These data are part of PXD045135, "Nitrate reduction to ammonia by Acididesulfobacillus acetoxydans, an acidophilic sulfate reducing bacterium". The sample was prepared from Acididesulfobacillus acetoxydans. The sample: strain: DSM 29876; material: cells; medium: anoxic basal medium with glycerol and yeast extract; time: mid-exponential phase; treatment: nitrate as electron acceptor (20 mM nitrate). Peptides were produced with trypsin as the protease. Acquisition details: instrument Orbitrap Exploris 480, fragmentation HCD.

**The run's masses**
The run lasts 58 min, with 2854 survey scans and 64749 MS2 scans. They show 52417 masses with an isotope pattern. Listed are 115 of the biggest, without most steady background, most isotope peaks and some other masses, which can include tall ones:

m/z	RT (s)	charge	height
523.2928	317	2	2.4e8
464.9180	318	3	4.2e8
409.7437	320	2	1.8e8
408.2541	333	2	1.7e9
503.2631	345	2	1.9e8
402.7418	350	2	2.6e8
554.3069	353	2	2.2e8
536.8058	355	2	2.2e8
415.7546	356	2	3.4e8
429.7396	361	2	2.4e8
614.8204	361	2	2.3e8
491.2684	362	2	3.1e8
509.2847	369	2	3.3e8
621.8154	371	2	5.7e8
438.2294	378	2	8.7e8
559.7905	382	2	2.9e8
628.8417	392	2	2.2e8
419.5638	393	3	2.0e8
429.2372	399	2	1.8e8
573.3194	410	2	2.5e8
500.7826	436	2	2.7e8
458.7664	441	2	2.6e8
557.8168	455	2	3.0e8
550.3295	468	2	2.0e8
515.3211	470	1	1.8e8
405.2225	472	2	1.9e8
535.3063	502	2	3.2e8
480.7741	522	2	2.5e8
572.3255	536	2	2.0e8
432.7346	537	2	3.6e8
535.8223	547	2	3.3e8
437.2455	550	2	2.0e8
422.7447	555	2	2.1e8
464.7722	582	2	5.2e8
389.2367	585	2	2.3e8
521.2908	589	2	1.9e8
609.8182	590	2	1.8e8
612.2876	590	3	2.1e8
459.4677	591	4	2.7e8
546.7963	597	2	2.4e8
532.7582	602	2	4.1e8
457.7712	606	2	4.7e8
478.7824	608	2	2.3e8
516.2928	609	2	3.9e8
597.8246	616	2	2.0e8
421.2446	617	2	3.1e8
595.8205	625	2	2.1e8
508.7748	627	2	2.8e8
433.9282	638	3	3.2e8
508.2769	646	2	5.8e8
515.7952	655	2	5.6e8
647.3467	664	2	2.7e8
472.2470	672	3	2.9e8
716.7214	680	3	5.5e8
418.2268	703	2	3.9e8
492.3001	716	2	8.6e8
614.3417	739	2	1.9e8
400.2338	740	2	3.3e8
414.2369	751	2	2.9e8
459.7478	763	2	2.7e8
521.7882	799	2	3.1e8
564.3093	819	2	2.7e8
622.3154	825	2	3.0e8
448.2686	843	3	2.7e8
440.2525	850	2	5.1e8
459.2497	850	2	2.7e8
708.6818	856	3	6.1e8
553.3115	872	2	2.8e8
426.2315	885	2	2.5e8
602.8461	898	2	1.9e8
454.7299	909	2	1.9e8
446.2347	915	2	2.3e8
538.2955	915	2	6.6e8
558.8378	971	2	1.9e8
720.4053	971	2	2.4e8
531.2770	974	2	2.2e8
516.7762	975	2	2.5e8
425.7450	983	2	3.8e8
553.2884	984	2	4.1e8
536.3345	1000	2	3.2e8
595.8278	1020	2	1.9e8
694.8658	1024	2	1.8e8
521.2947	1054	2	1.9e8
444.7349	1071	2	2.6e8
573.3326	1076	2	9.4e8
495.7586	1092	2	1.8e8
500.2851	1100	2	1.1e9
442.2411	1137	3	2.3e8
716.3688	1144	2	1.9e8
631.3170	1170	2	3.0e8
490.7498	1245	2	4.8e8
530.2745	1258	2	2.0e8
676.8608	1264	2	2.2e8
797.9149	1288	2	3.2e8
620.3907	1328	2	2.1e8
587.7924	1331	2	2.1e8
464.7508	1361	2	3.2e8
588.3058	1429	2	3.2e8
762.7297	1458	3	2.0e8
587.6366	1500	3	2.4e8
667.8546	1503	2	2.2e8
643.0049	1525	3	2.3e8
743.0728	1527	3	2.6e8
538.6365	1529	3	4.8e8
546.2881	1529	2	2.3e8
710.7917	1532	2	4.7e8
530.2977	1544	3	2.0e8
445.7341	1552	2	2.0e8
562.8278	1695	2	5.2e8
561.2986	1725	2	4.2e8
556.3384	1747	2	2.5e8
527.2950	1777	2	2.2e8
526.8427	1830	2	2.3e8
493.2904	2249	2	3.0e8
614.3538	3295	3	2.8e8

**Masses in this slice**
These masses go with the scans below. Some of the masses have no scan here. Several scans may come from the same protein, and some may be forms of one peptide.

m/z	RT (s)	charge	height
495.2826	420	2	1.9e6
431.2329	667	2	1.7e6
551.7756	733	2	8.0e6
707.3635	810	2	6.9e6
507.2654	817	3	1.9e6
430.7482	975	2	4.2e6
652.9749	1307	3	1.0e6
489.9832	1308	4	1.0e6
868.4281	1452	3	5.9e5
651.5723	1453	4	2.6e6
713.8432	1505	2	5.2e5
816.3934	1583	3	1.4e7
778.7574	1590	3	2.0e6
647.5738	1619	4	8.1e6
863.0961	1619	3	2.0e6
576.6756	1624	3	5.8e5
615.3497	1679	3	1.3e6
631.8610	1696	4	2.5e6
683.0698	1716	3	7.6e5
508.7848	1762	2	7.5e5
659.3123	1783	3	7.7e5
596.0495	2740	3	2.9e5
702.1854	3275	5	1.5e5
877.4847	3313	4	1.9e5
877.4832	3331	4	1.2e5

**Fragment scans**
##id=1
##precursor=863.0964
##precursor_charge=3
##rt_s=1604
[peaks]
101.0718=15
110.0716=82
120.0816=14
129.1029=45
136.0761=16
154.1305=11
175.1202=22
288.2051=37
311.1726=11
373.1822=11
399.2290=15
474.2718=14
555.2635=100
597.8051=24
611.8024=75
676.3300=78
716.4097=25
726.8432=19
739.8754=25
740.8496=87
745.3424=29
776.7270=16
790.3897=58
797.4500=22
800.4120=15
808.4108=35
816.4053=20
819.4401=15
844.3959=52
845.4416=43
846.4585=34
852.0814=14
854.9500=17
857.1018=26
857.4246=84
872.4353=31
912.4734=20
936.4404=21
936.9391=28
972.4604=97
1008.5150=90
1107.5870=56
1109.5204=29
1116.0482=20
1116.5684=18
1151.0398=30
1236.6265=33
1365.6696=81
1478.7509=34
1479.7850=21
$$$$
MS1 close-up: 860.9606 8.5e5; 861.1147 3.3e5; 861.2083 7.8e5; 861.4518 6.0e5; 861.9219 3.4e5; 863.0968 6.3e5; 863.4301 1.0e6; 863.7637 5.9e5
Proposed sequence: RAGEMEAVQHLEEVYENKGEIR
P(correct): 99%
Alternative assignments: n/a
From: 4-hydroxy-3-methylbut-2-enyl diphosphate reductase (ispH, A0A8S0WGN4)
Marked peaks:
| m/z | ion |
|---|---|
| 175.1202 | y1 |
| 288.2051 | y2 |
| 474.2718 | y4 |
| 716.4097 | y6 |
| 845.4416 | y7 |
| 1008.5150 | y8 |
| 1107.5870 | y9 |
| 1236.6265 | y10 |
| 1365.6696 | y11 |
| 1478.7509 | y12 |
| 739.8754 | y12 2+ |
| 808.4108 | y13 2+ |
| 872.4353 | y14 2+ |
| 745.3424 | b7 |
| 844.3959 | b8 |
| 972.4604 | b9 |
| 1109.5204 | b10 |
| 555.2635 | b10 2+ |
| 611.8024 | b11 2+ |
| 676.3300 | b12 2+ |
| 740.8496 | b13 2+ |
| 790.3897 | b14 2+ |
| 936.4404 | b16 2+ |
| 399.2290 | y3-H2O |
| 816.4053 | a8 |
| 857.1018 | p-H2O 3+ |
| 857.4246 | p-NH3 3+ |
| 101.0718 | imm(Q) |
| 110.0716 | imm(H) |
| 136.0761 | imm(Y) |
| 936.9391 | b16 2+ isotope |

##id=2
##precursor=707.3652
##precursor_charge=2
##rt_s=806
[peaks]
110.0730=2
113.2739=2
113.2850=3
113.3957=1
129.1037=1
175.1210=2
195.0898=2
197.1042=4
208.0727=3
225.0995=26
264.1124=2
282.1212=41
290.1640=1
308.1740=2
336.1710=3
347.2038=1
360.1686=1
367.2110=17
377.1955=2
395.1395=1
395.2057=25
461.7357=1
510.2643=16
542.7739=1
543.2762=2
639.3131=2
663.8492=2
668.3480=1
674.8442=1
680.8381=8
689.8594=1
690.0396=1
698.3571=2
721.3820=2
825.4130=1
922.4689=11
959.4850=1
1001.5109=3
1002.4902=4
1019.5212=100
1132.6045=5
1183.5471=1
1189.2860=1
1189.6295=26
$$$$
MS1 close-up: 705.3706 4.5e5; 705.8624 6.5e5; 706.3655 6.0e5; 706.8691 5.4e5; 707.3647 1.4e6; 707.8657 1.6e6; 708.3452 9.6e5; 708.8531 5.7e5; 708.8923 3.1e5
Proposed sequence: SHGLPPSVYETAR
P(correct): 99%
Alternative assignments: n/a
From: 4-hydroxy-3-methylbut-2-enyl diphosphate reductase (ispH, A0A8S0WGN4)
Marked peaks:
| m/z | ion |
|---|---|
| 175.1210 | y1 |
| 347.2038 | y3 |
| 639.3131 | y5 |
| 825.4130 | y7 |
| 922.4689 | y8 |
| 461.7357 | y8 2+ |
| 1019.5212 | y9 |
| 510.2643 | y9 2+ |
| 1132.6045 | y10 |
| 1189.6295 | y11 |
| 663.8492 | y12 2+ |
| 225.0995 | b2 |
| 282.1212 | b3 |
| 395.2057 | b4 |
| 1001.5109 | y9-H2O |
| 1002.4902 | y9-NH3 |
| 264.1124 | b3-H2O |
| 377.1955 | b4-H2O |
| 197.1042 | a2 |
| 367.2110 | a4 |
| 698.3571 | p-H2O 2+ |
| 195.0898 | int HG |
| 308.1740 | int HGL |
| 110.0730 | imm(H) |

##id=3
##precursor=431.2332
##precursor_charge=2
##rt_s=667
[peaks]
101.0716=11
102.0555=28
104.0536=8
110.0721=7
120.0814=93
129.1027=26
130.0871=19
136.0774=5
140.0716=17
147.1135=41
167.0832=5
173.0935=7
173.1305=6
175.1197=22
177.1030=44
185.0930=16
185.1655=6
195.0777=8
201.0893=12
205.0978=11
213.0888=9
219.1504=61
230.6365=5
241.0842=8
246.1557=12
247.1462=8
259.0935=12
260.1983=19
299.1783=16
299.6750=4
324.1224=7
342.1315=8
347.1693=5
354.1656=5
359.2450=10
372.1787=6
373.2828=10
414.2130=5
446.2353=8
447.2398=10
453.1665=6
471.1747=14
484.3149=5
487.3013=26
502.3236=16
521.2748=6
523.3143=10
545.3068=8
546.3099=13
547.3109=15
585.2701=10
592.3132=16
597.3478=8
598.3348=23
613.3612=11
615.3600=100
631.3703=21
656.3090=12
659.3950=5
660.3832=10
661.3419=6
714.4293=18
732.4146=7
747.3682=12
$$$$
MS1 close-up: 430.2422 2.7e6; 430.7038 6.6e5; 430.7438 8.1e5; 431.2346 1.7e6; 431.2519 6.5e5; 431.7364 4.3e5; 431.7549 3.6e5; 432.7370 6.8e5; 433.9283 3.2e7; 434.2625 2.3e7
Proposed sequence: ETEELIK
P(correct): 99%
Alternative assignments: n/a
From: ParB-like nuclease domain protein (DEACI_0442, A0A8S0VVM7)
Marked peaks:
| m/z | ion |
|---|---|
| 147.1135 | y1 |
| 260.1983 | y2 |
| 373.2828 | y3 |
| 502.3236 | y4 |
| 631.3703 | y5 |
| 732.4146 | y6 |
| 129.1027 | y1-H2O |
| 130.0871 | y1-NH3 |
| 484.3149 | y4-H2O |
| 613.3612 | y5-H2O |
| 213.0888 | b2-H2O |
| 342.1315 | b3-H2O |
| 471.1747 | b4-H2O |
| 102.0555 | a1 |
| 354.1656 | int EEL-H2O |
| 372.1787 | int EEL |
Likely also present: FVQQLAR, 2+, precursor 431.25. Ions: y1 175.1197, y2 246.1557, b2 247.1462, y3 359.2450, y4 487.3013, y5 615.3600, y6 714.4293

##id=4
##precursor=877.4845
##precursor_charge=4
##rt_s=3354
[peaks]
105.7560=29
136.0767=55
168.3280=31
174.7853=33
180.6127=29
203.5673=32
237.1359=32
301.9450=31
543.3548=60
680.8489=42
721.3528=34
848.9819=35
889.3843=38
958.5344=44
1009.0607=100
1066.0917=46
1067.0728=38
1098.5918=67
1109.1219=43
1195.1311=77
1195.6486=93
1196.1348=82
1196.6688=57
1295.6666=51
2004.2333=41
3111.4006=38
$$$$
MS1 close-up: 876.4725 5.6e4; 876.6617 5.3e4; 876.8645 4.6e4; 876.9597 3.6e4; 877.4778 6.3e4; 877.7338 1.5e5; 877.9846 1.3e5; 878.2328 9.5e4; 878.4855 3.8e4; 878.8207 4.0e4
Proposed sequence: VHKPEEVVSLGDSITALVLRVENEEGYPVLSK
P(correct): 60%
Alternative assignments: n/a
From: 4-hydroxy-3-methylbut-2-enyl diphosphate reductase (ispH, A0A8S0WGN4), if the peptide is right
Marked peaks:
| m/z | ion |
|---|---|
| 543.3548 | y5 |
| 958.5344 | y17 2+ |
| 1009.0607 | y18 2+ |
| 1109.1219 | y20 2+ |
| 1195.1311 | y22 2+ |
| 237.1359 | b2 |
| 680.8489 | b13-NH3 2+ |
| 136.0767 | imm(Y) |

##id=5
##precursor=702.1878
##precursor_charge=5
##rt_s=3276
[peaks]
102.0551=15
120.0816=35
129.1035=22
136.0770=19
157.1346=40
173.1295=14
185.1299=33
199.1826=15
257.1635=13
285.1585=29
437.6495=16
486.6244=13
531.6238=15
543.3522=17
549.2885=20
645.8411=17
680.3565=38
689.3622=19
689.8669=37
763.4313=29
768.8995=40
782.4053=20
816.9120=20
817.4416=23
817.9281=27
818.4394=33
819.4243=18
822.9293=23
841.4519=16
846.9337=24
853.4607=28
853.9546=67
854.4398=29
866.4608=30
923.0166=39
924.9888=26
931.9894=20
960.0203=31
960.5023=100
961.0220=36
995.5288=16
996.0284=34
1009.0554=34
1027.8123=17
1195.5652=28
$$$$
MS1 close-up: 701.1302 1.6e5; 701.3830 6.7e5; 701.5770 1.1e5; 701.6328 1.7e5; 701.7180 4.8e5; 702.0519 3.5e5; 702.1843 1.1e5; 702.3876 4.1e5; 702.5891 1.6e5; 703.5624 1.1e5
Proposed sequence: VHKPEEVVSLGDSITALVLRVENEEGYPVLSK
P(correct): 90%
Alternative assignments: n/a
From: 4-hydroxy-3-methylbut-2-enyl diphosphate reductase (ispH, A0A8S0WGN4)
Marked peaks:
| m/z | ion |
|---|---|
| 543.3522 | y5 |
| 763.4313 | y7 |
| 866.4608 | y15 2+ |
| 923.0166 | y16 2+ |
| 1009.0554 | y18 2+ |
| 819.4243 | b7 |
| 645.8411 | b12 2+ |
| 689.3622 | b13 2+ |
| 129.1035 | y1-H2O |
| 680.3565 | b13-H2O 2+ |
| 822.9293 | b16-H2O 2+ |
| 102.0551 | imm(E) |
| 136.0770 | imm(Y) |

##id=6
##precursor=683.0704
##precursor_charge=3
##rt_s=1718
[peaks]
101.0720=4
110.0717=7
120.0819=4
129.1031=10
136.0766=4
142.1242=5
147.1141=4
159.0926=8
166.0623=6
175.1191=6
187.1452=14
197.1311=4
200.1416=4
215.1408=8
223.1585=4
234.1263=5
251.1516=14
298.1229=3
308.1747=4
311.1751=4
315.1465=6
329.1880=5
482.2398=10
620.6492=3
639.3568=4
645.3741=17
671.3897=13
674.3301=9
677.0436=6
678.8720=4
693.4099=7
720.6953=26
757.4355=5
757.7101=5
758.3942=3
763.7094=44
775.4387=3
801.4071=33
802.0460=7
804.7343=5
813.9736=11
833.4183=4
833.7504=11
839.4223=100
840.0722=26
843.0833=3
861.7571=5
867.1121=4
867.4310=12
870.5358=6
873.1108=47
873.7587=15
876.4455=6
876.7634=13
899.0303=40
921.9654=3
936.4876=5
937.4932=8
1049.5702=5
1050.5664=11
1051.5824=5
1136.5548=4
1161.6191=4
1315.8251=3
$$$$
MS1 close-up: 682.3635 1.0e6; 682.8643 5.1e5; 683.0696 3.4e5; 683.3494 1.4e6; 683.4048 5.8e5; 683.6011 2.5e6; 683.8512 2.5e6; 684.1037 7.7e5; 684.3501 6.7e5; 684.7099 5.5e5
Proposed sequence: LHGLLQPILVRPLDSGYR
P(correct): 90%
Alternative assignments: n/a
From: ParB-like nuclease domain protein (DEACI_0442, A0A8S0VVM7)
Marked peaks:
| m/z | ion |
|---|---|
| 175.1191 | y1 |
| 482.2398 | y4 |
| 693.4099 | y12 2+ |
| 757.4355 | y13 2+ |
| 813.9736 | y14 2+ |
| 899.0303 | y16 2+ |
| 251.1516 | b2 |
| 308.1747 | b3 |
| 645.3741 | b6-NH3 |
| 223.1585 | a2 |
| 101.0720 | imm(Q) |
| 110.0717 | imm(H) |
| 136.0766 | imm(Y) |

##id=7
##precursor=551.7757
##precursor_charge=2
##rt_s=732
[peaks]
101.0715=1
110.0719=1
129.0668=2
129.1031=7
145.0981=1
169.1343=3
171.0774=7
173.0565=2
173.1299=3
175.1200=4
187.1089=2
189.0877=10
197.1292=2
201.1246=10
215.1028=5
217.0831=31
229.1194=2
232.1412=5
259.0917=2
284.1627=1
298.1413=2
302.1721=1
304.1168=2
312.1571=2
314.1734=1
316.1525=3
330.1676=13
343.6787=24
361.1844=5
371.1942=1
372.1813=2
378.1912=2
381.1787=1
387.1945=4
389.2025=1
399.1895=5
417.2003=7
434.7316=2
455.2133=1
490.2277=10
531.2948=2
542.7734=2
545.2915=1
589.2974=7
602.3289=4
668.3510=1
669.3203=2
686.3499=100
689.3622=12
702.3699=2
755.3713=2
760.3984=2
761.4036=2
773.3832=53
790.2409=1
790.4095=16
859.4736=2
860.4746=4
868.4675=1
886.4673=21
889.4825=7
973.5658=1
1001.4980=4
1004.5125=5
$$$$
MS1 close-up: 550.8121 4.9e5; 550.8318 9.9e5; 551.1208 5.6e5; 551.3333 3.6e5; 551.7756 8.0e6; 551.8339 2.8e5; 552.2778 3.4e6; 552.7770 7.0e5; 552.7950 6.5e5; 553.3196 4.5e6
Proposed sequence: TDLSPVEEGR
P(correct): 99%
Alternative assignments: n/a
From: ParB-like nuclease domain protein (DEACI_0442, A0A8S0VVM7)
Marked peaks:
| m/z | ion |
|---|---|
| 175.1200 | y1 |
| 232.1412 | y2 |
| 361.1844 | y3 |
| 490.2277 | y4 |
| 589.2974 | y5 |
| 686.3499 | y6 |
| 343.6787 | y6 2+ |
| 773.3832 | y7 |
| 387.1945 | y7 2+ |
| 886.4673 | y8 |
| 1001.4980 | y9 |
| 217.0831 | b2 |
| 330.1676 | b3 |
| 417.2003 | b4 |
| 669.3203 | y6-NH3 |
| 755.3713 | y7-H2O |
| 378.1912 | y7-H2O 2+ |
| 434.7316 | y8-H2O 2+ |
| 312.1571 | b3-H2O |
| 399.1895 | b4-H2O |
| 189.0877 | a2 |
| 302.1721 | a3 |
| 389.2025 | a4 |
| 542.7734 | p-H2O 2+ |
| 169.1343 | int PV-CO |
| 173.1299 | int LS-CO |
| 197.1292 | int PV |
| 201.1246 | int LS |
| 229.1194 | int DL |
| 259.0917 | int EE |
| 284.1627 | int SPV |
| 298.1413 | int DLS-H2O |
| 316.1525 | int DLS |
| 455.2133 | int PVEE |
Likely also present: VDVTSAEQVR, 2+, precursor 552.29. Ions: b2 215.1028, b3 314.1734, y4 531.2948, y5 602.3289, y6 689.3622, y7 790.4095, y8 889.4825, y9 1004.5125

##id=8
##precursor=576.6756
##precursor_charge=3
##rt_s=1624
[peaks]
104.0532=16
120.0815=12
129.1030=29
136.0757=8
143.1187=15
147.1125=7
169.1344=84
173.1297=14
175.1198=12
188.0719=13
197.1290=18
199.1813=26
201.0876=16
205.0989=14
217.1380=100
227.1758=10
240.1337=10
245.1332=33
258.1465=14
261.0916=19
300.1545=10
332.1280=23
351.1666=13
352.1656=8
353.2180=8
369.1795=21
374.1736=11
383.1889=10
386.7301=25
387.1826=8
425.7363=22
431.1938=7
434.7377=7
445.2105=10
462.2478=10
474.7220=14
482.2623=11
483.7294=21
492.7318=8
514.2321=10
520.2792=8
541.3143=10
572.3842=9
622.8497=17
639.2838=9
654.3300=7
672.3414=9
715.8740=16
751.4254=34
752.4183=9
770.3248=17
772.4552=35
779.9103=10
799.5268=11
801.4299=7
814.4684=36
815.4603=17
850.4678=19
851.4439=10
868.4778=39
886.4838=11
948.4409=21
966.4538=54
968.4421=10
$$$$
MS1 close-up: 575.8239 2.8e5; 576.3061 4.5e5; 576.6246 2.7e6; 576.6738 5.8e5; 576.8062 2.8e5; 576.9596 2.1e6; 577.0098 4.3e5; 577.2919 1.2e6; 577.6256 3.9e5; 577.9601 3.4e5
Proposed sequence: LLSGLGDSSVQVLVGRK
P(correct): 90%
Alternative assignments: n/a
From: ParB-like nuclease domain protein (DEACI_0442, A0A8S0VVM7)
Marked peaks:
| m/z | ion |
|---|---|
| 147.1125 | y1 |
| 572.3842 | y5 |
| 799.5268 | y7 |
| 622.8497 | y12 2+ |
| 751.4254 | y15 2+ |
| 227.1758 | b2 |
| 129.1030 | y1-H2O |
| 353.2180 | b4-H2O |
| 199.1813 | a2 |

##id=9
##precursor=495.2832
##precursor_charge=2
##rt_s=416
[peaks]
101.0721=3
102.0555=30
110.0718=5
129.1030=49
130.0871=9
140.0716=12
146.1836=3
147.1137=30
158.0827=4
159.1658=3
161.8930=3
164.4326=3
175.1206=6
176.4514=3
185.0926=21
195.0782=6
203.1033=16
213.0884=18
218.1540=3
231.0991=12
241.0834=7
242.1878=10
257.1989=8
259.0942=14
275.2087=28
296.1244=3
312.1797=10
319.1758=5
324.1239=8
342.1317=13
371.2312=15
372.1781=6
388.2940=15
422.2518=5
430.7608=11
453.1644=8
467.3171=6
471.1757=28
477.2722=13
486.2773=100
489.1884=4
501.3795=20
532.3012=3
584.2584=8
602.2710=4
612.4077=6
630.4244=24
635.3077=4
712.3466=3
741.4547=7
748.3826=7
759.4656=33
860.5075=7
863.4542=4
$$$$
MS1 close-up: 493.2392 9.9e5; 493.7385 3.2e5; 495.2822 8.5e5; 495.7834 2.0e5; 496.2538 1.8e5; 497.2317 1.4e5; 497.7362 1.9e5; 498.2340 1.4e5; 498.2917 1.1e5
Against scan 3, the neutral mass is about 128.10 Da heavier. Recurring here: scan 3's y1. Moved by the same mass: that scan's y2 to 388.2940 (y3 here), y3 to 501.3795 (y4 here), y4 to 630.4244 (y5 here), y5 to 759.4656 (y6 here), y6 to 860.5075 (y7 here).
Proposed sequence: ETEELIKK
P(correct): 99%
Alternative assignments: n/a
From: ParB-like nuclease domain protein (DEACI_0442, A0A8S0VVM7)
Marked peaks:
| m/z | ion |
|---|---|
| 147.1137 | y1 |
| 275.2087 | y2 |
| 388.2940 | y3 |
| 501.3795 | y4 |
| 630.4244 | y5 |
| 759.4656 | y6 |
| 860.5075 | y7 |
| 430.7608 | y7 2+ |
| 231.0991 | b2 |
| 489.1884 | b4 |
| 602.2710 | b5 |
| 129.1030 | y1-H2O |
| 130.0871 | y1-NH3 |
| 257.1989 | y2-H2O |
| 612.4077 | y5-H2O |
| 741.4547 | y6-H2O |
| 371.2312 | y6-H2O 2+ |
| 422.2518 | y7-NH3 2+ |
| 213.0884 | b2-H2O |
| 342.1317 | b3-H2O |
| 471.1757 | b4-H2O |
| 584.2584 | b5-H2O |
| 102.0555 | a1 |
| 203.1033 | a2 |
| 486.2773 | p-H2O 2+ |
| 241.0834 | int EE-H2O |
| 242.1878 | int IK |
| 259.0942 | int EE |
| 372.1781 | int EEL |

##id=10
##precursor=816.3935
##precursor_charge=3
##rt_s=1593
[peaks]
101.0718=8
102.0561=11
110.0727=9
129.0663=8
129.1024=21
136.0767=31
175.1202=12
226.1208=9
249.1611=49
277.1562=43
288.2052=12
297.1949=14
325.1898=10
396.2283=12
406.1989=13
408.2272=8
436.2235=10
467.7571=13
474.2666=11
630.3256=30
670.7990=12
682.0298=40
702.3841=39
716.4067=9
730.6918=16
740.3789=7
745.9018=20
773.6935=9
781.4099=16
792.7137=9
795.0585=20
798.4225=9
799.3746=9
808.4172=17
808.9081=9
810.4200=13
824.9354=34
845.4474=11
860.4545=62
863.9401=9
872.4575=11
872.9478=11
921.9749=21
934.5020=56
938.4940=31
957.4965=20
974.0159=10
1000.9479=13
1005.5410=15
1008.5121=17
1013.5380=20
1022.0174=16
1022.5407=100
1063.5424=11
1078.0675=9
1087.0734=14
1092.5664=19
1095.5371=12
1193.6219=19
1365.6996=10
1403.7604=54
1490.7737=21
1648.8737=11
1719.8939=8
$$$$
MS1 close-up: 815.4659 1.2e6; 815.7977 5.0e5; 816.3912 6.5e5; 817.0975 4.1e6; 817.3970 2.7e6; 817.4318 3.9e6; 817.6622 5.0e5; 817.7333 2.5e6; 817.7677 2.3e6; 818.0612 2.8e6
Relative to scan 1, the neutral mass is about 140.11 Da lighter. Shared peaks include scan 1's y1, y2, y4, y6, y7, y8 and y13 2+. Shifted by that mass, divided by the ion's charge: that scan's b13 2+ to 670.7990 (b12 2+ here).
Proposed sequence: AGEM(+15.99)EAVQHLEEVYENKGEIR
P(correct): 99%
Alternative assignments: n/a
From: 4-hydroxy-3-methylbut-2-enyl diphosphate reductase (ispH, A0A8S0WGN4)
Marked peaks:
| m/z | ion |
|---|---|
| 175.1202 | y1 |
| 288.2052 | y2 |
| 474.2666 | y4 |
| 716.4067 | y6 |
| 845.4474 | y7 |
| 1008.5121 | y8 |
| 808.4172 | y13 2+ |
| 921.9749 | y15 2+ |
| 957.4965 | y16 2+ |
| 1022.0174 | y17 2+ |
| 1095.5371 | y18 2+ |
| 730.6918 | y18 3+ |
| 792.7137 | y20 3+ |
| 129.0663 | b2 |
| 670.7990 | b12 2+ |
| 863.9401 | y14-NH3 2+ |
| 1063.5424 | y18-CH4SO 2+ |
| 101.0718 | a2 |
| 795.0585 | p-CH4SO 3+ |
| 102.0561 | imm(E) |
| 110.0727 | imm(H) |
| 136.0767 | imm(Y) |
Likely also present: YLEPAGVASASPLTSAPEEKLYR, 3+, precursor 817.10. Ions: b2 277.1562, b3 406.1989, y7 934.5020, y8 1005.5410, y10 1193.6219, y12 1403.7604, y15 1648.8737, y16 1719.8939

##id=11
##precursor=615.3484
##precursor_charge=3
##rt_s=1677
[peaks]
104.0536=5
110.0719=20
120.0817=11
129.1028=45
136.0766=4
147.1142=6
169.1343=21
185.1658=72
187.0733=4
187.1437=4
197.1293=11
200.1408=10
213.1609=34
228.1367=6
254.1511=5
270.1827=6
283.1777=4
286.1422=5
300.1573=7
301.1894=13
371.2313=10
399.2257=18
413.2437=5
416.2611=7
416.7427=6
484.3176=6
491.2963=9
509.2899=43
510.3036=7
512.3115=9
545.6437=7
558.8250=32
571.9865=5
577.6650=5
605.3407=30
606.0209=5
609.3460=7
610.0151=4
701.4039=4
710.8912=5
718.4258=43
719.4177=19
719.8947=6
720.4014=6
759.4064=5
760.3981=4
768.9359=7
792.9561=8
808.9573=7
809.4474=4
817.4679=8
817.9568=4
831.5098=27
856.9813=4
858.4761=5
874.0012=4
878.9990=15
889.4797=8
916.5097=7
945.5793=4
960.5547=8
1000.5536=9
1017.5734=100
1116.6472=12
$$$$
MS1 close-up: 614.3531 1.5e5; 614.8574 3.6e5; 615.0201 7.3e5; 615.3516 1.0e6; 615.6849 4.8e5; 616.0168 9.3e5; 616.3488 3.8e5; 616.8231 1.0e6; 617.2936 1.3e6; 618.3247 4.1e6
Proposed sequence: KAAEAGLSVRETEELIK
P(correct): 45%
Alternative assignments: n/a
From: ParB-like nuclease domain protein (DEACI_0442, A0A8S0VVM7), if the peptide is right
Marked peaks:
| m/z | ion |
|---|---|
| 147.1142 | y1 |
| 187.1437 | y3 2+ |
| 1017.5734 | y8 |
| 509.2899 | y8 2+ |
| 1116.6472 | y9 |
| 558.8250 | y9 2+ |
| 858.4761 | y16 2+ |
| 200.1408 | b2 |
| 129.1028 | y1-H2O |
| 484.3176 | y4-H2O |
| 1000.5536 | y8-NH3 |
| 254.1511 | b3-NH3 |
| 609.3460 | p-H2O 3+ |

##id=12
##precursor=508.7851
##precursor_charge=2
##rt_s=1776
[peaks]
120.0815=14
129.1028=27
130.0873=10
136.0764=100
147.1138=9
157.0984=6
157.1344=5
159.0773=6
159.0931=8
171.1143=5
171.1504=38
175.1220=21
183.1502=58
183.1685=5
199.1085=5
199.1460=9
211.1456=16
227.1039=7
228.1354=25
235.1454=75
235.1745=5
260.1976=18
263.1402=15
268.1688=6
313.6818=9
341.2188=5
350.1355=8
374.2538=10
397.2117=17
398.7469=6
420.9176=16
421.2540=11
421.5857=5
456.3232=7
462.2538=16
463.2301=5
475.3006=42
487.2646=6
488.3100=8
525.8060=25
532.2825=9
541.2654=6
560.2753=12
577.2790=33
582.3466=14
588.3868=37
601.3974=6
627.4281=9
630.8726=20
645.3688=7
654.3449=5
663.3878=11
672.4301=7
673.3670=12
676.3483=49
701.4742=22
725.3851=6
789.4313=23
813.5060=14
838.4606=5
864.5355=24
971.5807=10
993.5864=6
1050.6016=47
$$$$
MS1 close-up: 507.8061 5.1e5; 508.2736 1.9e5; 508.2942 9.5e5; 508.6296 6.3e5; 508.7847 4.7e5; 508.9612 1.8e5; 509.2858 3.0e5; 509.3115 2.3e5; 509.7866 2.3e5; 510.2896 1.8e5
Proposed sequence: GGLLVDVGMR
P(correct): 99%
Alternative assignments: n/a
From: 4-hydroxy-3-methylbut-2-enyl diphosphate reductase (ispH, A0A8S0WGN4)
Marked peaks:
| m/z | ion |
|---|---|
| 175.1220 | y1 |
| 462.2538 | y4 |
| 577.2790 | y5 |
| 676.3483 | y6 |
| 789.4313 | y7 |
| 228.1354 | b3 |
| 341.2188 | b4 |
Likely also present: YVPLGEYLLTAKR, 3+, precursor 508.30. Ions: b2 263.1402, y3 374.2538, y4 475.3006, y5 588.3868, y6 701.4742, y7 864.5355, y9 1050.6016

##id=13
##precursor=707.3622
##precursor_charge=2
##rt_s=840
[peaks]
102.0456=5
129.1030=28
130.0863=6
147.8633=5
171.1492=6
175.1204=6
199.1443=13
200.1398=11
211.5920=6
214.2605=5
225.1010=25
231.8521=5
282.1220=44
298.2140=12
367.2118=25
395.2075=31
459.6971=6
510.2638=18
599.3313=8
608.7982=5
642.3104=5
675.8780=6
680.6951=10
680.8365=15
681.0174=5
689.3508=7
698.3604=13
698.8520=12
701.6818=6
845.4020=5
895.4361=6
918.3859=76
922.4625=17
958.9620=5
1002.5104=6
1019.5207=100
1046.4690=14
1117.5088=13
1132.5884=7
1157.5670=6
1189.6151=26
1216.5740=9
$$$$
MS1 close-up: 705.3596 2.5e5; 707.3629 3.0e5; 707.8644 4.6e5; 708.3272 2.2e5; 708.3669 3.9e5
Same precursor as scan 2. Shared peaks include that scan's b3, b4, y1, y8, y9, y9 2+, y10 and y11.
Proposed sequence: SHGLPPSVYETAR
P(correct): 90%
Alternative assignments: n/a
From: 4-hydroxy-3-methylbut-2-enyl diphosphate reductase (ispH, A0A8S0WGN4)
Marked peaks:
| m/z | ion |
|---|---|
| 175.1204 | y1 |
| 922.4625 | y8 |
| 1019.5207 | y9 |
| 510.2638 | y9 2+ |
| 1132.5884 | y10 |
| 1189.6151 | y11 |
| 225.1010 | b2 |
| 282.1220 | b3 |
| 395.2075 | b4 |
| 367.2118 | a4 |
| 698.3604 | p-H2O 2+ |
| 698.8520 | p-NH3 2+ |

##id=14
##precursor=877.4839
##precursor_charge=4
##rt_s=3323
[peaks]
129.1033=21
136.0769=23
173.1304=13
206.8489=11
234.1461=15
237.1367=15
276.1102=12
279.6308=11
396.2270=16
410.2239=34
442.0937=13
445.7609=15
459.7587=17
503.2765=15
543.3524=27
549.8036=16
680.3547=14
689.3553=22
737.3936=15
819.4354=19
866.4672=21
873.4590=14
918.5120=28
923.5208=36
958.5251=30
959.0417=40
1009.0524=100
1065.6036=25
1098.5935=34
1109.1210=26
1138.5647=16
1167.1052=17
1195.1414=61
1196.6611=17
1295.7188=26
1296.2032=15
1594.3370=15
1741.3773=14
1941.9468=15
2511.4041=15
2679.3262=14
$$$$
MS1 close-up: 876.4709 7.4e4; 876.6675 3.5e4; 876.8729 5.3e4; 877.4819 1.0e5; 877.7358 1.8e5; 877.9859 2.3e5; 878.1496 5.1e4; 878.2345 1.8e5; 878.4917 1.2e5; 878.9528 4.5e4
The same neutral mass as scan 5, at another charge. Shared peaks include that scan's b7, b13 2+, y5, y15 2+ and y18 2+.
Proposed sequence: VHKPEEVVSLGDSITALVLRVENEEGYPVLSK
P(correct): 90%
Alternative assignments: n/a
From: 4-hydroxy-3-methylbut-2-enyl diphosphate reductase (ispH, A0A8S0WGN4)
Marked peaks:
| m/z | ion |
|---|---|
| 234.1461 | y2 |
| 543.3524 | y5 |
| 866.4672 | y15 2+ |
| 958.5251 | y17 2+ |
| 1009.0524 | y18 2+ |
| 1065.6036 | y19 2+ |
| 1109.1210 | y20 2+ |
| 1195.1414 | y22 2+ |
| 237.1367 | b2 |
| 819.4354 | b7 |
| 410.2239 | b7 2+ |
| 918.5120 | b8 |
| 459.7587 | b8 2+ |
| 503.2765 | b9 2+ |
| 689.3553 | b13 2+ |
| 129.1033 | y1-H2O |
| 680.3547 | b13-H2O 2+ |
| 737.3936 | b14-NH3 2+ |
| 136.0769 | imm(Y) |

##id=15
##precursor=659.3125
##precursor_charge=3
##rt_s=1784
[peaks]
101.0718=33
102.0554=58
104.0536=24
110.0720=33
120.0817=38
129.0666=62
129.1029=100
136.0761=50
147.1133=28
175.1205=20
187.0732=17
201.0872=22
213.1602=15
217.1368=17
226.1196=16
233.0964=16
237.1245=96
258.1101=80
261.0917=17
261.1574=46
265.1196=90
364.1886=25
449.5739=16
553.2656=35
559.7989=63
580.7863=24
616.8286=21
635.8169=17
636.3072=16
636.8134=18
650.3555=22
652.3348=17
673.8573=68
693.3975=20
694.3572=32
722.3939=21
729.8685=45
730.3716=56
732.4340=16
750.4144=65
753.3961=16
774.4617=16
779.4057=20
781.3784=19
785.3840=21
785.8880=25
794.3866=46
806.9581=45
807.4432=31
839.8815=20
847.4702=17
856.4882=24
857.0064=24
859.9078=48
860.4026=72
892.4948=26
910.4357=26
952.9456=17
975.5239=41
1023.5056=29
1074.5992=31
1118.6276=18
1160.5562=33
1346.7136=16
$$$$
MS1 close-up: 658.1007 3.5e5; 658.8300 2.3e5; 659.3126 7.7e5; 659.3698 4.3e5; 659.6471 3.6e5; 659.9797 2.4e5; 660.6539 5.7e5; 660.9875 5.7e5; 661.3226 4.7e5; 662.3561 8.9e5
Proposed sequence: AGEMEAVQHLEEVYENK
P(correct): 99%
Alternative assignments: n/a
From: 4-hydroxy-3-methylbut-2-enyl diphosphate reductase (ispH, A0A8S0WGN4)
Marked peaks:
| m/z | ion |
|---|---|
| 147.1133 | y1 |
| 261.1574 | y2 |
| 553.2656 | y4 |
| 652.3348 | y5 |
| 781.3784 | y6 |
| 1023.5056 | y8 |
| 1160.5562 | y9 |
| 580.7863 | y9 2+ |
| 694.3572 | y11 2+ |
| 729.8685 | y12 2+ |
| 794.3866 | y13 2+ |
| 859.9078 | y14 2+ |
| 952.9456 | y16 2+ |
| 129.0666 | b2 |
| 258.1101 | b3 |
| 129.1029 | y1-H2O |
| 635.8169 | y10-H2O 2+ |
| 636.3072 | y10-NH3 2+ |
| 785.3840 | y13-H2O 2+ |
| 101.0718 | a2 |
| 102.0554 | imm(E) |
| 104.0536 | imm(M) |
| 110.0720 | imm(H) |
| 136.0761 | imm(Y) |
| 636.8134 | y10-NH3 2+ isotope |
| 730.3716 | y12 2+ isotope |
| 785.8880 | y13-H2O 2+ isotope |
| 860.4026 | y14 2+ isotope |

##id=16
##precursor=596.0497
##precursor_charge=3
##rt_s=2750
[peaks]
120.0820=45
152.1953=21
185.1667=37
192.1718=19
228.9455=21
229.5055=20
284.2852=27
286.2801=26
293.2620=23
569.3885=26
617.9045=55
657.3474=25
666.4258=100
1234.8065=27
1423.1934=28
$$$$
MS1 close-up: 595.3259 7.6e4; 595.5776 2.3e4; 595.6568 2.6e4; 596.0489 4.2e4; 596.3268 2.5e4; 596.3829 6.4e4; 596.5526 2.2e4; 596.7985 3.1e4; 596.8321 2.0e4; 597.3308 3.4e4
Proposed sequence: VIELPPPLLVLLREGK
P(correct): 60%
Alternative assignments: n/a
From: ParB-like nuclease domain protein (DEACI_0442, A0A8S0VVM7), if the peptide is right
Marked peaks:
| m/z | ion |
|---|---|
| 1234.8065 | y11 |
| 617.9045 | y11 2+ |
| 666.4258 | y12 2+ |
| 185.1667 | a2 |

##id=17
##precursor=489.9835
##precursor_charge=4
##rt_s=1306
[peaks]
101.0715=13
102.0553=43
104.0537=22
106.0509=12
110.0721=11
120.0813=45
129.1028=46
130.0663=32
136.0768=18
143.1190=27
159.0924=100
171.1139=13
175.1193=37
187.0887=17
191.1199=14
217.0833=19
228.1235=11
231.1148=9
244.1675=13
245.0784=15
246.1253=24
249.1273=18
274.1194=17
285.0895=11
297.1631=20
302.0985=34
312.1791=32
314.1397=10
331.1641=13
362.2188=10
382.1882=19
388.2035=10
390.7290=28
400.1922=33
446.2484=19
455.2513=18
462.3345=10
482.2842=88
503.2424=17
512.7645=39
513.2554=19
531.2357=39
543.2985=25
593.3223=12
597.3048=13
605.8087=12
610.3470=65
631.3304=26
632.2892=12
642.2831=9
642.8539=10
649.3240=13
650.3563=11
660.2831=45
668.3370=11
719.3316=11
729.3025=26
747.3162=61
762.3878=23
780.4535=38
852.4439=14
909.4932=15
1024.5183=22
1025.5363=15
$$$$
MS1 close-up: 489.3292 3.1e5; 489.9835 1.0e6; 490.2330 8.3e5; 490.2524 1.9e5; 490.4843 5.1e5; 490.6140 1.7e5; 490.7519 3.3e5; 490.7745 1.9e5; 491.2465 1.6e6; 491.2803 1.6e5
Proposed sequence: ERNMESWDEGLQGIHR
P(correct): 99%
Alternative assignments: n/a
From: 4-hydroxy-3-methylbut-2-enyl diphosphate reductase (ispH, A0A8S0WGN4)
Marked peaks:
| m/z | ion |
|---|---|
| 175.1193 | y1 |
| 312.1791 | y2 |
| 482.2842 | y4 |
| 610.3470 | y5 |
| 362.2188 | y6 2+ |
| 780.4535 | y7 |
| 390.7290 | y7 2+ |
| 909.4932 | y8 |
| 455.2513 | y8 2+ |
| 1024.5183 | y9 |
| 512.7645 | y9 2+ |
| 605.8087 | y10 2+ |
| 649.3240 | y11 2+ |
| 400.1922 | b3 |
| 531.2357 | b4 |
| 660.2831 | b5 |
| 747.3162 | b6 |
| 593.3223 | y5-NH3 |
| 297.1631 | y5-NH3 2+ |
| 446.2484 | y8-H2O 2+ |
| 382.1882 | b3-H2O |
| 729.3025 | b6-H2O |
| 102.0553 | a1 |
| 503.2424 | a4 |
| 632.2892 | a5 |
| 143.1190 | int GL-CO |
| 171.1139 | int GL |
| 217.0833 | int ES |
| 245.0784 | int DE |
| 246.1253 | int SW-CO |
| 274.1194 | int SW |
| 302.0985 | int DEG |
| 101.0715 | imm(Q) |
| 104.0537 | imm(M) |
| 110.0721 | imm(H) |
| 159.0924 | imm(W) |

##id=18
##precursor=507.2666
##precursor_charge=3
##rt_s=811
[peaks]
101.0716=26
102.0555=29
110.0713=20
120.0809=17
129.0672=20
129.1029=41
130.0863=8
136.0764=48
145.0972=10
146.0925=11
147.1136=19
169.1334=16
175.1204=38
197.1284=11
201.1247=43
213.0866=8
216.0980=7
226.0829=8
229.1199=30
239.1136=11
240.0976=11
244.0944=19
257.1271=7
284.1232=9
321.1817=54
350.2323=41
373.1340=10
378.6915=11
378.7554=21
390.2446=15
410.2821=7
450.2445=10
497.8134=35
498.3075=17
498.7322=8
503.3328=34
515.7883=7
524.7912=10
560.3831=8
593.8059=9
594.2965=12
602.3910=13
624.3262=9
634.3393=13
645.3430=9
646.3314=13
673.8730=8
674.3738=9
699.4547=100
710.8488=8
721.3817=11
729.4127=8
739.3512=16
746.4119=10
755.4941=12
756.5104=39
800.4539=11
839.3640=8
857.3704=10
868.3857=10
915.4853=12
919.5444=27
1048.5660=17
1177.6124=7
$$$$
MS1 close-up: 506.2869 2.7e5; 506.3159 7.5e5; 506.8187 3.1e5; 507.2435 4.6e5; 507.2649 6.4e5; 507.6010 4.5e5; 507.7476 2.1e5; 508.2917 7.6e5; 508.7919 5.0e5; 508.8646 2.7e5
Proposed sequence: VENEEGYPVLSKR
P(correct): 99%
Alternative assignments: n/a
From: 4-hydroxy-3-methylbut-2-enyl diphosphate reductase (ispH, A0A8S0WGN4)
Marked peaks:
| m/z | ion |
|---|---|
| 175.1204 | y1 |
| 390.2446 | y3 |
| 503.3328 | y4 |
| 602.3910 | y5 |
| 699.4547 | y6 |
| 350.2323 | y6 2+ |
| 919.5444 | y8 |
| 1048.5660 | y9 |
| 524.7912 | y9 2+ |
| 1177.6124 | y10 |
| 646.3314 | y11 2+ |
| 710.8488 | y12 2+ |
| 229.1199 | b2 |
| 515.7883 | y9-H2O 2+ |
| 201.1247 | a2 |
| 373.1340 | int ENE |
| 102.0555 | imm(E) |
| 136.0764 | imm(Y) |

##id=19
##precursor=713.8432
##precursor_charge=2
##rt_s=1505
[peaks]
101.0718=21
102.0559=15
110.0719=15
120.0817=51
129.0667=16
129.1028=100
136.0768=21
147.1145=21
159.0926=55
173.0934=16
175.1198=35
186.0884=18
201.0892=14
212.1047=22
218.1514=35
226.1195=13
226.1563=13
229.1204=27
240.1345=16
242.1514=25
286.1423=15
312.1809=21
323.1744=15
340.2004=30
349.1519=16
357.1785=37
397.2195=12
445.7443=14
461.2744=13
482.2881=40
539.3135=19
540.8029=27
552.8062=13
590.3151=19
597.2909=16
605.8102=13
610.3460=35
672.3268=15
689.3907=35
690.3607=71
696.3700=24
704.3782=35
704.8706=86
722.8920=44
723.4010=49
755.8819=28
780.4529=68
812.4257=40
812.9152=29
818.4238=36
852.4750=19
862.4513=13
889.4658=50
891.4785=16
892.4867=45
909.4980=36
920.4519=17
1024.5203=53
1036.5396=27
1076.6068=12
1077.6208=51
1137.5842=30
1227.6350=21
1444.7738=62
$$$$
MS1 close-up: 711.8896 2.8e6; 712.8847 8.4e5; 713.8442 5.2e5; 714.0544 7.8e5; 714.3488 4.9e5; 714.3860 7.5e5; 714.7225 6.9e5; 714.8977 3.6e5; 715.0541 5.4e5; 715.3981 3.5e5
Relative to scan 17, this peptide measures about 530.23 Da lighter. Shared peaks include that scan's y1, y2, y4, y5, y7, y8, y9 and y10 2+.
Proposed sequence: ESWDEGLQGIHR
P(correct): 99%
Alternative assignments: n/a
From: 4-hydroxy-3-methylbut-2-enyl diphosphate reductase (ispH, A0A8S0WGN4)
Marked peaks:
| m/z | ion |
|---|---|
| 175.1198 | y1 |
| 312.1809 | y2 |
| 482.2881 | y4 |
| 610.3460 | y5 |
| 780.4529 | y7 |
| 909.4980 | y8 |
| 1024.5203 | y9 |
| 605.8102 | y10 2+ |
| 891.4785 | y8-H2O |
| 597.2909 | y10-NH3 2+ |
| 102.0559 | a1 |
| 101.0718 | imm(Q) |
| 110.0719 | imm(H) |
| 159.0926 | imm(W) |

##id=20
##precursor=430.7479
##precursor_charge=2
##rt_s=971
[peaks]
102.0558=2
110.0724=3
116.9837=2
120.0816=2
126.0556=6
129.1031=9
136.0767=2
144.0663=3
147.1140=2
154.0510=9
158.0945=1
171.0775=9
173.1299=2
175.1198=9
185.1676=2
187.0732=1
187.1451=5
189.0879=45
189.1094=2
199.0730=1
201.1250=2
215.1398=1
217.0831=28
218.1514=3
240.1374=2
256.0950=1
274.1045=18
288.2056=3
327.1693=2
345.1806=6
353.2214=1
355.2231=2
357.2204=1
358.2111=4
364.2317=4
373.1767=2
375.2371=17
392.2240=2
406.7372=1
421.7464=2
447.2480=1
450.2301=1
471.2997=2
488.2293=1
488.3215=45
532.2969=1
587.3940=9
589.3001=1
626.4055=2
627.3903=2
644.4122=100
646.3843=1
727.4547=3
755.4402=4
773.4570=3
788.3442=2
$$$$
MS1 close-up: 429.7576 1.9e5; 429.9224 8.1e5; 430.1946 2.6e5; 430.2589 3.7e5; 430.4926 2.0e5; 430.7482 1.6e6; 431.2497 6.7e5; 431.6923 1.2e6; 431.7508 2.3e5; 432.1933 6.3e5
Proposed sequence: SEGVISLR
P(correct): 99%
Alternative assignments: n/a
From: 4-hydroxy-3-methylbut-2-enyl diphosphate reductase (ispH, A0A8S0WGN4)
Marked peaks:
| m/z | ion |
|---|---|
| 175.1198 | y1 |
| 288.2056 | y2 |
| 375.2371 | y3 |
| 488.3215 | y4 |
| 587.3940 | y5 |
| 644.4122 | y6 |
| 773.4570 | y7 |
| 217.0831 | b2 |
| 274.1045 | b3 |
| 373.1767 | b4 |
| 158.0945 | y1-NH3 |
| 358.2111 | y3-NH3 |
| 471.2997 | y4-NH3 |
| 626.4055 | y6-H2O |
| 627.3903 | y6-NH3 |
| 755.4402 | y7-H2O |
| 199.0730 | b2-H2O |
| 256.0950 | b3-H2O |
| 189.0879 | a2 |
| 345.1806 | a4 |
| 421.7464 | p-H2O 2+ |
| 173.1299 | int IS-CO |
| 187.0732 | int EG |
| 201.1250 | int IS |
| 102.0558 | imm(E) |

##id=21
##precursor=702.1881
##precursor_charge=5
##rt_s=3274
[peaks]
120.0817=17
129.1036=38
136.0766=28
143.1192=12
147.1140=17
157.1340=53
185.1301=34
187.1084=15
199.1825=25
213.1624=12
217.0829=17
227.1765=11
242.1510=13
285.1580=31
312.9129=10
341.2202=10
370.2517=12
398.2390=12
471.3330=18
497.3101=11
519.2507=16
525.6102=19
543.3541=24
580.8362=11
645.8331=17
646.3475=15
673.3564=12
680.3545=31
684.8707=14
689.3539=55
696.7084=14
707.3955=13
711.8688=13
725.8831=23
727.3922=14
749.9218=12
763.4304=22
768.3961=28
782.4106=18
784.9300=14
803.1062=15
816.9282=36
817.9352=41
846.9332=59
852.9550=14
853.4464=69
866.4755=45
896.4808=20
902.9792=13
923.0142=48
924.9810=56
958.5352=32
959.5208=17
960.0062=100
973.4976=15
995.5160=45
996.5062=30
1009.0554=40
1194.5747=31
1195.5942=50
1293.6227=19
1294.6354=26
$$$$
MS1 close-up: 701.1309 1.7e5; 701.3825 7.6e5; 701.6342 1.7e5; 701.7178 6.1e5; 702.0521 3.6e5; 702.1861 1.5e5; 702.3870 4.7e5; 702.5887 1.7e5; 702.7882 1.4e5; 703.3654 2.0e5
The same precursor as scan 5 and at about the same time. The peaks in common include that scan's b12 2+, b13 2+, y5, y7, y15 2+, y16 2+ and y18 2+.
Proposed sequence: VHKPEEVVSLGDSITALVLRVENEEGYPVLSK
P(correct): 90%
Alternative assignments: n/a
From: 4-hydroxy-3-methylbut-2-enyl diphosphate reductase (ispH, A0A8S0WGN4)
Marked peaks:
| m/z | ion |
|---|---|
| 147.1140 | y1 |
| 543.3541 | y5 |
| 763.4304 | y7 |
| 816.9282 | y14 2+ |
| 866.4755 | y15 2+ |
| 923.0142 | y16 2+ |
| 958.5352 | y17 2+ |
| 1009.0554 | y18 2+ |
| 645.8331 | b12 2+ |
| 689.3539 | b13 2+ |
| 129.1036 | y1-H2O |
| 680.3545 | b13-H2O 2+ |
| 136.0766 | imm(Y) |

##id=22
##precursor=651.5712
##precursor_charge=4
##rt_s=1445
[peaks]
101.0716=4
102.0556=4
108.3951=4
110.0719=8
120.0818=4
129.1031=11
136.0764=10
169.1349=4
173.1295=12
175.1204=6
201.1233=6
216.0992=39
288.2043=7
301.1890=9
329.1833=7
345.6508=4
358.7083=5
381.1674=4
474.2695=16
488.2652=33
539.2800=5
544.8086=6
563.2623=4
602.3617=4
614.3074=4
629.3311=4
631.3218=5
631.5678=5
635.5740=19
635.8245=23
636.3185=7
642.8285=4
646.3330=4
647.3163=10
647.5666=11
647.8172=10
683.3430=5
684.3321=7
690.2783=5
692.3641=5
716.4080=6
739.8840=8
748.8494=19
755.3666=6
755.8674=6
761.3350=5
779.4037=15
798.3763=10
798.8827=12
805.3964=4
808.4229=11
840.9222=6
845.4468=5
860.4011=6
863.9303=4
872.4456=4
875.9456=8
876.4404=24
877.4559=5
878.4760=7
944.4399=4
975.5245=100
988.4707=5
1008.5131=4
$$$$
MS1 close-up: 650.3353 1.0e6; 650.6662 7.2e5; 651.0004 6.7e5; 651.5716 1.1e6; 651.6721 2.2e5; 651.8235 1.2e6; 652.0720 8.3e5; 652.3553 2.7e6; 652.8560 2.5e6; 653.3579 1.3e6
Relative to scan 1, the neutral mass is about 15.99 Da heavier. The peaks in common include scan 1's y2, y4, y6, y7, y8, y12 2+, y13 2+ and y14 2+. Shifted by that mass, divided by the ion's charge: scan 1's b7 to 761.3350, b8 to 860.4011, b9 to 988.4707, b10 2+ to 563.2623, b12 2+ to 684.3321.
Proposed sequence: RAGEM(+15.99)EAVQHLEEVYENKGEIR
P(correct): 99%
Alternative assignments: n/a
From: 4-hydroxy-3-methylbut-2-enyl diphosphate reductase (ispH, A0A8S0WGN4)
Marked peaks:
| m/z | ion |
|---|---|
| 175.1204 | y1 |
| 288.2043 | y2 |
| 474.2695 | y4 |
| 602.3617 | y5 |
| 716.4080 | y6 |
| 358.7083 | y6 2+ |
| 845.4468 | y7 |
| 1008.5131 | y8 |
| 683.3430 | y11 2+ |
| 739.8840 | y12 2+ |
| 808.4229 | y13 2+ |
| 539.2800 | y13 3+ |
| 872.4456 | y14 2+ |
| 690.2783 | b6 |
| 345.6508 | b6 2+ |
| 761.3350 | b7 |
| 381.1674 | b7 2+ |
| 860.4011 | b8 |
| 988.4707 | b9 |
| 563.2623 | b10 2+ |
| 684.3321 | b12 2+ |
| 748.8494 | b13 2+ |
| 798.3763 | b14 2+ |
| 944.4399 | b16 2+ |
| 863.9303 | y14-NH3 2+ |
| 635.5740 | p-CH4SO 4+ |
| 647.3163 | p-NH3 4+ |
| 101.0716 | imm(Q) |
| 102.0556 | imm(E) |
| 110.0719 | imm(H) |
| 136.0764 | imm(Y) |
| 635.8245 | p-CH4SO 4+ isotope |
| 647.5666 | p-NH3 4+ isotope |
| 647.8172 | p-NH3 4+ 2nd isotope |
| 798.8827 | b14 2+ isotope |
Likely also present: SGALPVSMTIAEK, 2+, precursor 652.35. Ions: b3 216.0992, b4 329.1833, y7 779.4037, y8 878.4760, y9 975.5245

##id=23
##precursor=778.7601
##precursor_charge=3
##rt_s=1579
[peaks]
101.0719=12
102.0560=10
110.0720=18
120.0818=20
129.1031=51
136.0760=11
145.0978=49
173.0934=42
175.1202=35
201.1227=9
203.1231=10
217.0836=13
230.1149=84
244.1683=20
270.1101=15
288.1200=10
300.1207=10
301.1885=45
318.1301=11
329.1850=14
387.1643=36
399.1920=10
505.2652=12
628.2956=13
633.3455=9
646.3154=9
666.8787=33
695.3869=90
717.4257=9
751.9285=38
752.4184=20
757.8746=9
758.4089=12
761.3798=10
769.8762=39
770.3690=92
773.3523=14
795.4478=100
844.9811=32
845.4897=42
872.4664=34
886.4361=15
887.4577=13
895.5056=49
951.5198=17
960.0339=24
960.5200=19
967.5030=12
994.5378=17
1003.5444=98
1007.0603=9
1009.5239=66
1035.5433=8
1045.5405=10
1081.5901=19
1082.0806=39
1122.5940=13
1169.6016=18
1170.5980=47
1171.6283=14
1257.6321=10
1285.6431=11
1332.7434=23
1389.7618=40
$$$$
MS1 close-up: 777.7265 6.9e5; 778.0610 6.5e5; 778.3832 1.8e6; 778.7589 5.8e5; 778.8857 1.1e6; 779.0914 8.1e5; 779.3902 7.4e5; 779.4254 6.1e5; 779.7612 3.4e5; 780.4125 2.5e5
Proposed sequence: TAGVSETVSLGPLIHNQQVVER
P(correct): 99%
Alternative assignments: n/a
From: 4-hydroxy-3-methylbut-2-enyl diphosphate reductase (ispH, A0A8S0WGN4)
Marked peaks:
| m/z | ion |
|---|---|
| 175.1202 | y1 |
| 872.4664 | y7 |
| 1009.5239 | y8 |
| 505.2652 | y8 2+ |
| 1332.7434 | y11 |
| 666.8787 | y11 2+ |
| 1389.7618 | y12 |
| 695.3869 | y12 2+ |
| 751.9285 | y13 2+ |
| 795.4478 | y14 2+ |
| 844.9811 | y15 2+ |
| 895.5056 | y16 2+ |
| 960.0339 | y17 2+ |
| 1003.5444 | y18 2+ |
| 1081.5901 | y20 2+ |
| 173.0934 | b2 |
| 230.1149 | b3 |
| 329.1850 | b4 |
| 646.3154 | b7 |
| 951.5198 | y17-NH3 2+ |
| 994.5378 | y18-H2O 2+ |
| 628.2956 | b7-H2O |
| 1007.0603 | b20-H2O 2+ |
| 145.0978 | a2 |
| 301.1885 | a4 |
| 201.1227 | int TV |
| 217.0836 | int SE |
| 300.1207 | int SET-H2O |
| 318.1301 | int SET |
| 101.0719 | imm(Q) |
| 102.0560 | imm(E) |
| 110.0720 | imm(H) |
| 845.4897 | y15 2+ isotope |
Likely also present: RDDGSLEIFQGYR, 2+, precursor 778.38. Ions: b3 387.1643, b7 773.3523, b8 886.4361, y10 1169.6016

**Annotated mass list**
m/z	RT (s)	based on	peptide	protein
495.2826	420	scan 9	ETEELIKK	ParB-like nuclease domain protein (A0A8S0VVM7)
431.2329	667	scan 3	ETEELIK	ParB-like nuclease domain protein (A0A8S0VVM7)
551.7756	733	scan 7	TDLSPVEEGR	ParB-like nuclease domain protein (A0A8S0VVM7)
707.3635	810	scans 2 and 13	SHGLPPSVYETAR	ispH
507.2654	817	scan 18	VENEEGYPVLSKR	ispH
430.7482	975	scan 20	SEGVISLR	ispH
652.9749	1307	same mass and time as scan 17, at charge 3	ERNMESWDEGLQGIHR	ispH
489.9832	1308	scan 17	ERNMESWDEGLQGIHR	ispH
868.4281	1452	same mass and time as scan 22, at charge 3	RAGEM(+15.99)EAVQHLEEVYENKGEIR	ispH
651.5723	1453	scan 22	RAGEM(+15.99)EAVQHLEEVYENKGEIR	ispH
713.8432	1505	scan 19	ESWDEGLQGIHR	ispH
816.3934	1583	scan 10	AGEM(+15.99)EAVQHLEEVYENKGEIR	ispH
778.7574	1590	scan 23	TAGVSETVSLGPLIHNQQVVER	ispH
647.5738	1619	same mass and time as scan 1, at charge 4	RAGEMEAVQHLEEVYENKGEIR	ispH
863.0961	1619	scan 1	RAGEMEAVQHLEEVYENKGEIR	ispH
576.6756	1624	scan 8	LLSGLGDSSVQVLVGRK	ParB-like nuclease domain protein (A0A8S0VVM7)
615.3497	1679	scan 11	KAAEAGLSVRETEELIK (only a guess)	ParB-like nuclease domain protein (A0A8S0VVM7), if the peptide is right
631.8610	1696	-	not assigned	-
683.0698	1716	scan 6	LHGLLQPILVRPLDSGYR	ParB-like nuclease domain protein (A0A8S0VVM7)
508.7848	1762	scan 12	GGLLVDVGMR	ispH
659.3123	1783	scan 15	AGEMEAVQHLEEVYENK	ispH
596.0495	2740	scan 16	VIELPPPLLVLLREGK (uncertain)	ParB-like nuclease domain protein (A0A8S0VVM7), if the peptide is right
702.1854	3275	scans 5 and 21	VHKPEEVVSLGDSITALVLRVENEEGYPVLSK	ispH
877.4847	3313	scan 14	VHKPEEVVSLGDSITALVLRVENEEGYPVLSK	ispH
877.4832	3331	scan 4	VHKPEEVVSLGDSITALVLRVENEEGYPVLSK (uncertain)	ispH, if the peptide is right

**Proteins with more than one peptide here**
- Scans 1, 2, 5, 10, 12, 13, 14, 15, 17, 18, 19, 20, 21, 22 and 23: 11 peptides of 4-hydroxy-3-methylbut-2-enyl diphosphate reductase (ispH, A0A8S0WGN4). These scans cover residues 25-46, 71-83, 309-324, 348-355, 362-416 and 425-434 of its 692 residues. Scan 4 may belong here too.
- Scans 3, 6, 7, 8 and 9: 5 peptides of ParB-like nuclease domain protein (DEACI_0442, A0A8S0VVM7). These scans cover residues 59-76, 119-128, 184-200 and 210-217 of its 283 residues. Scans 11 and 16 may belong here too.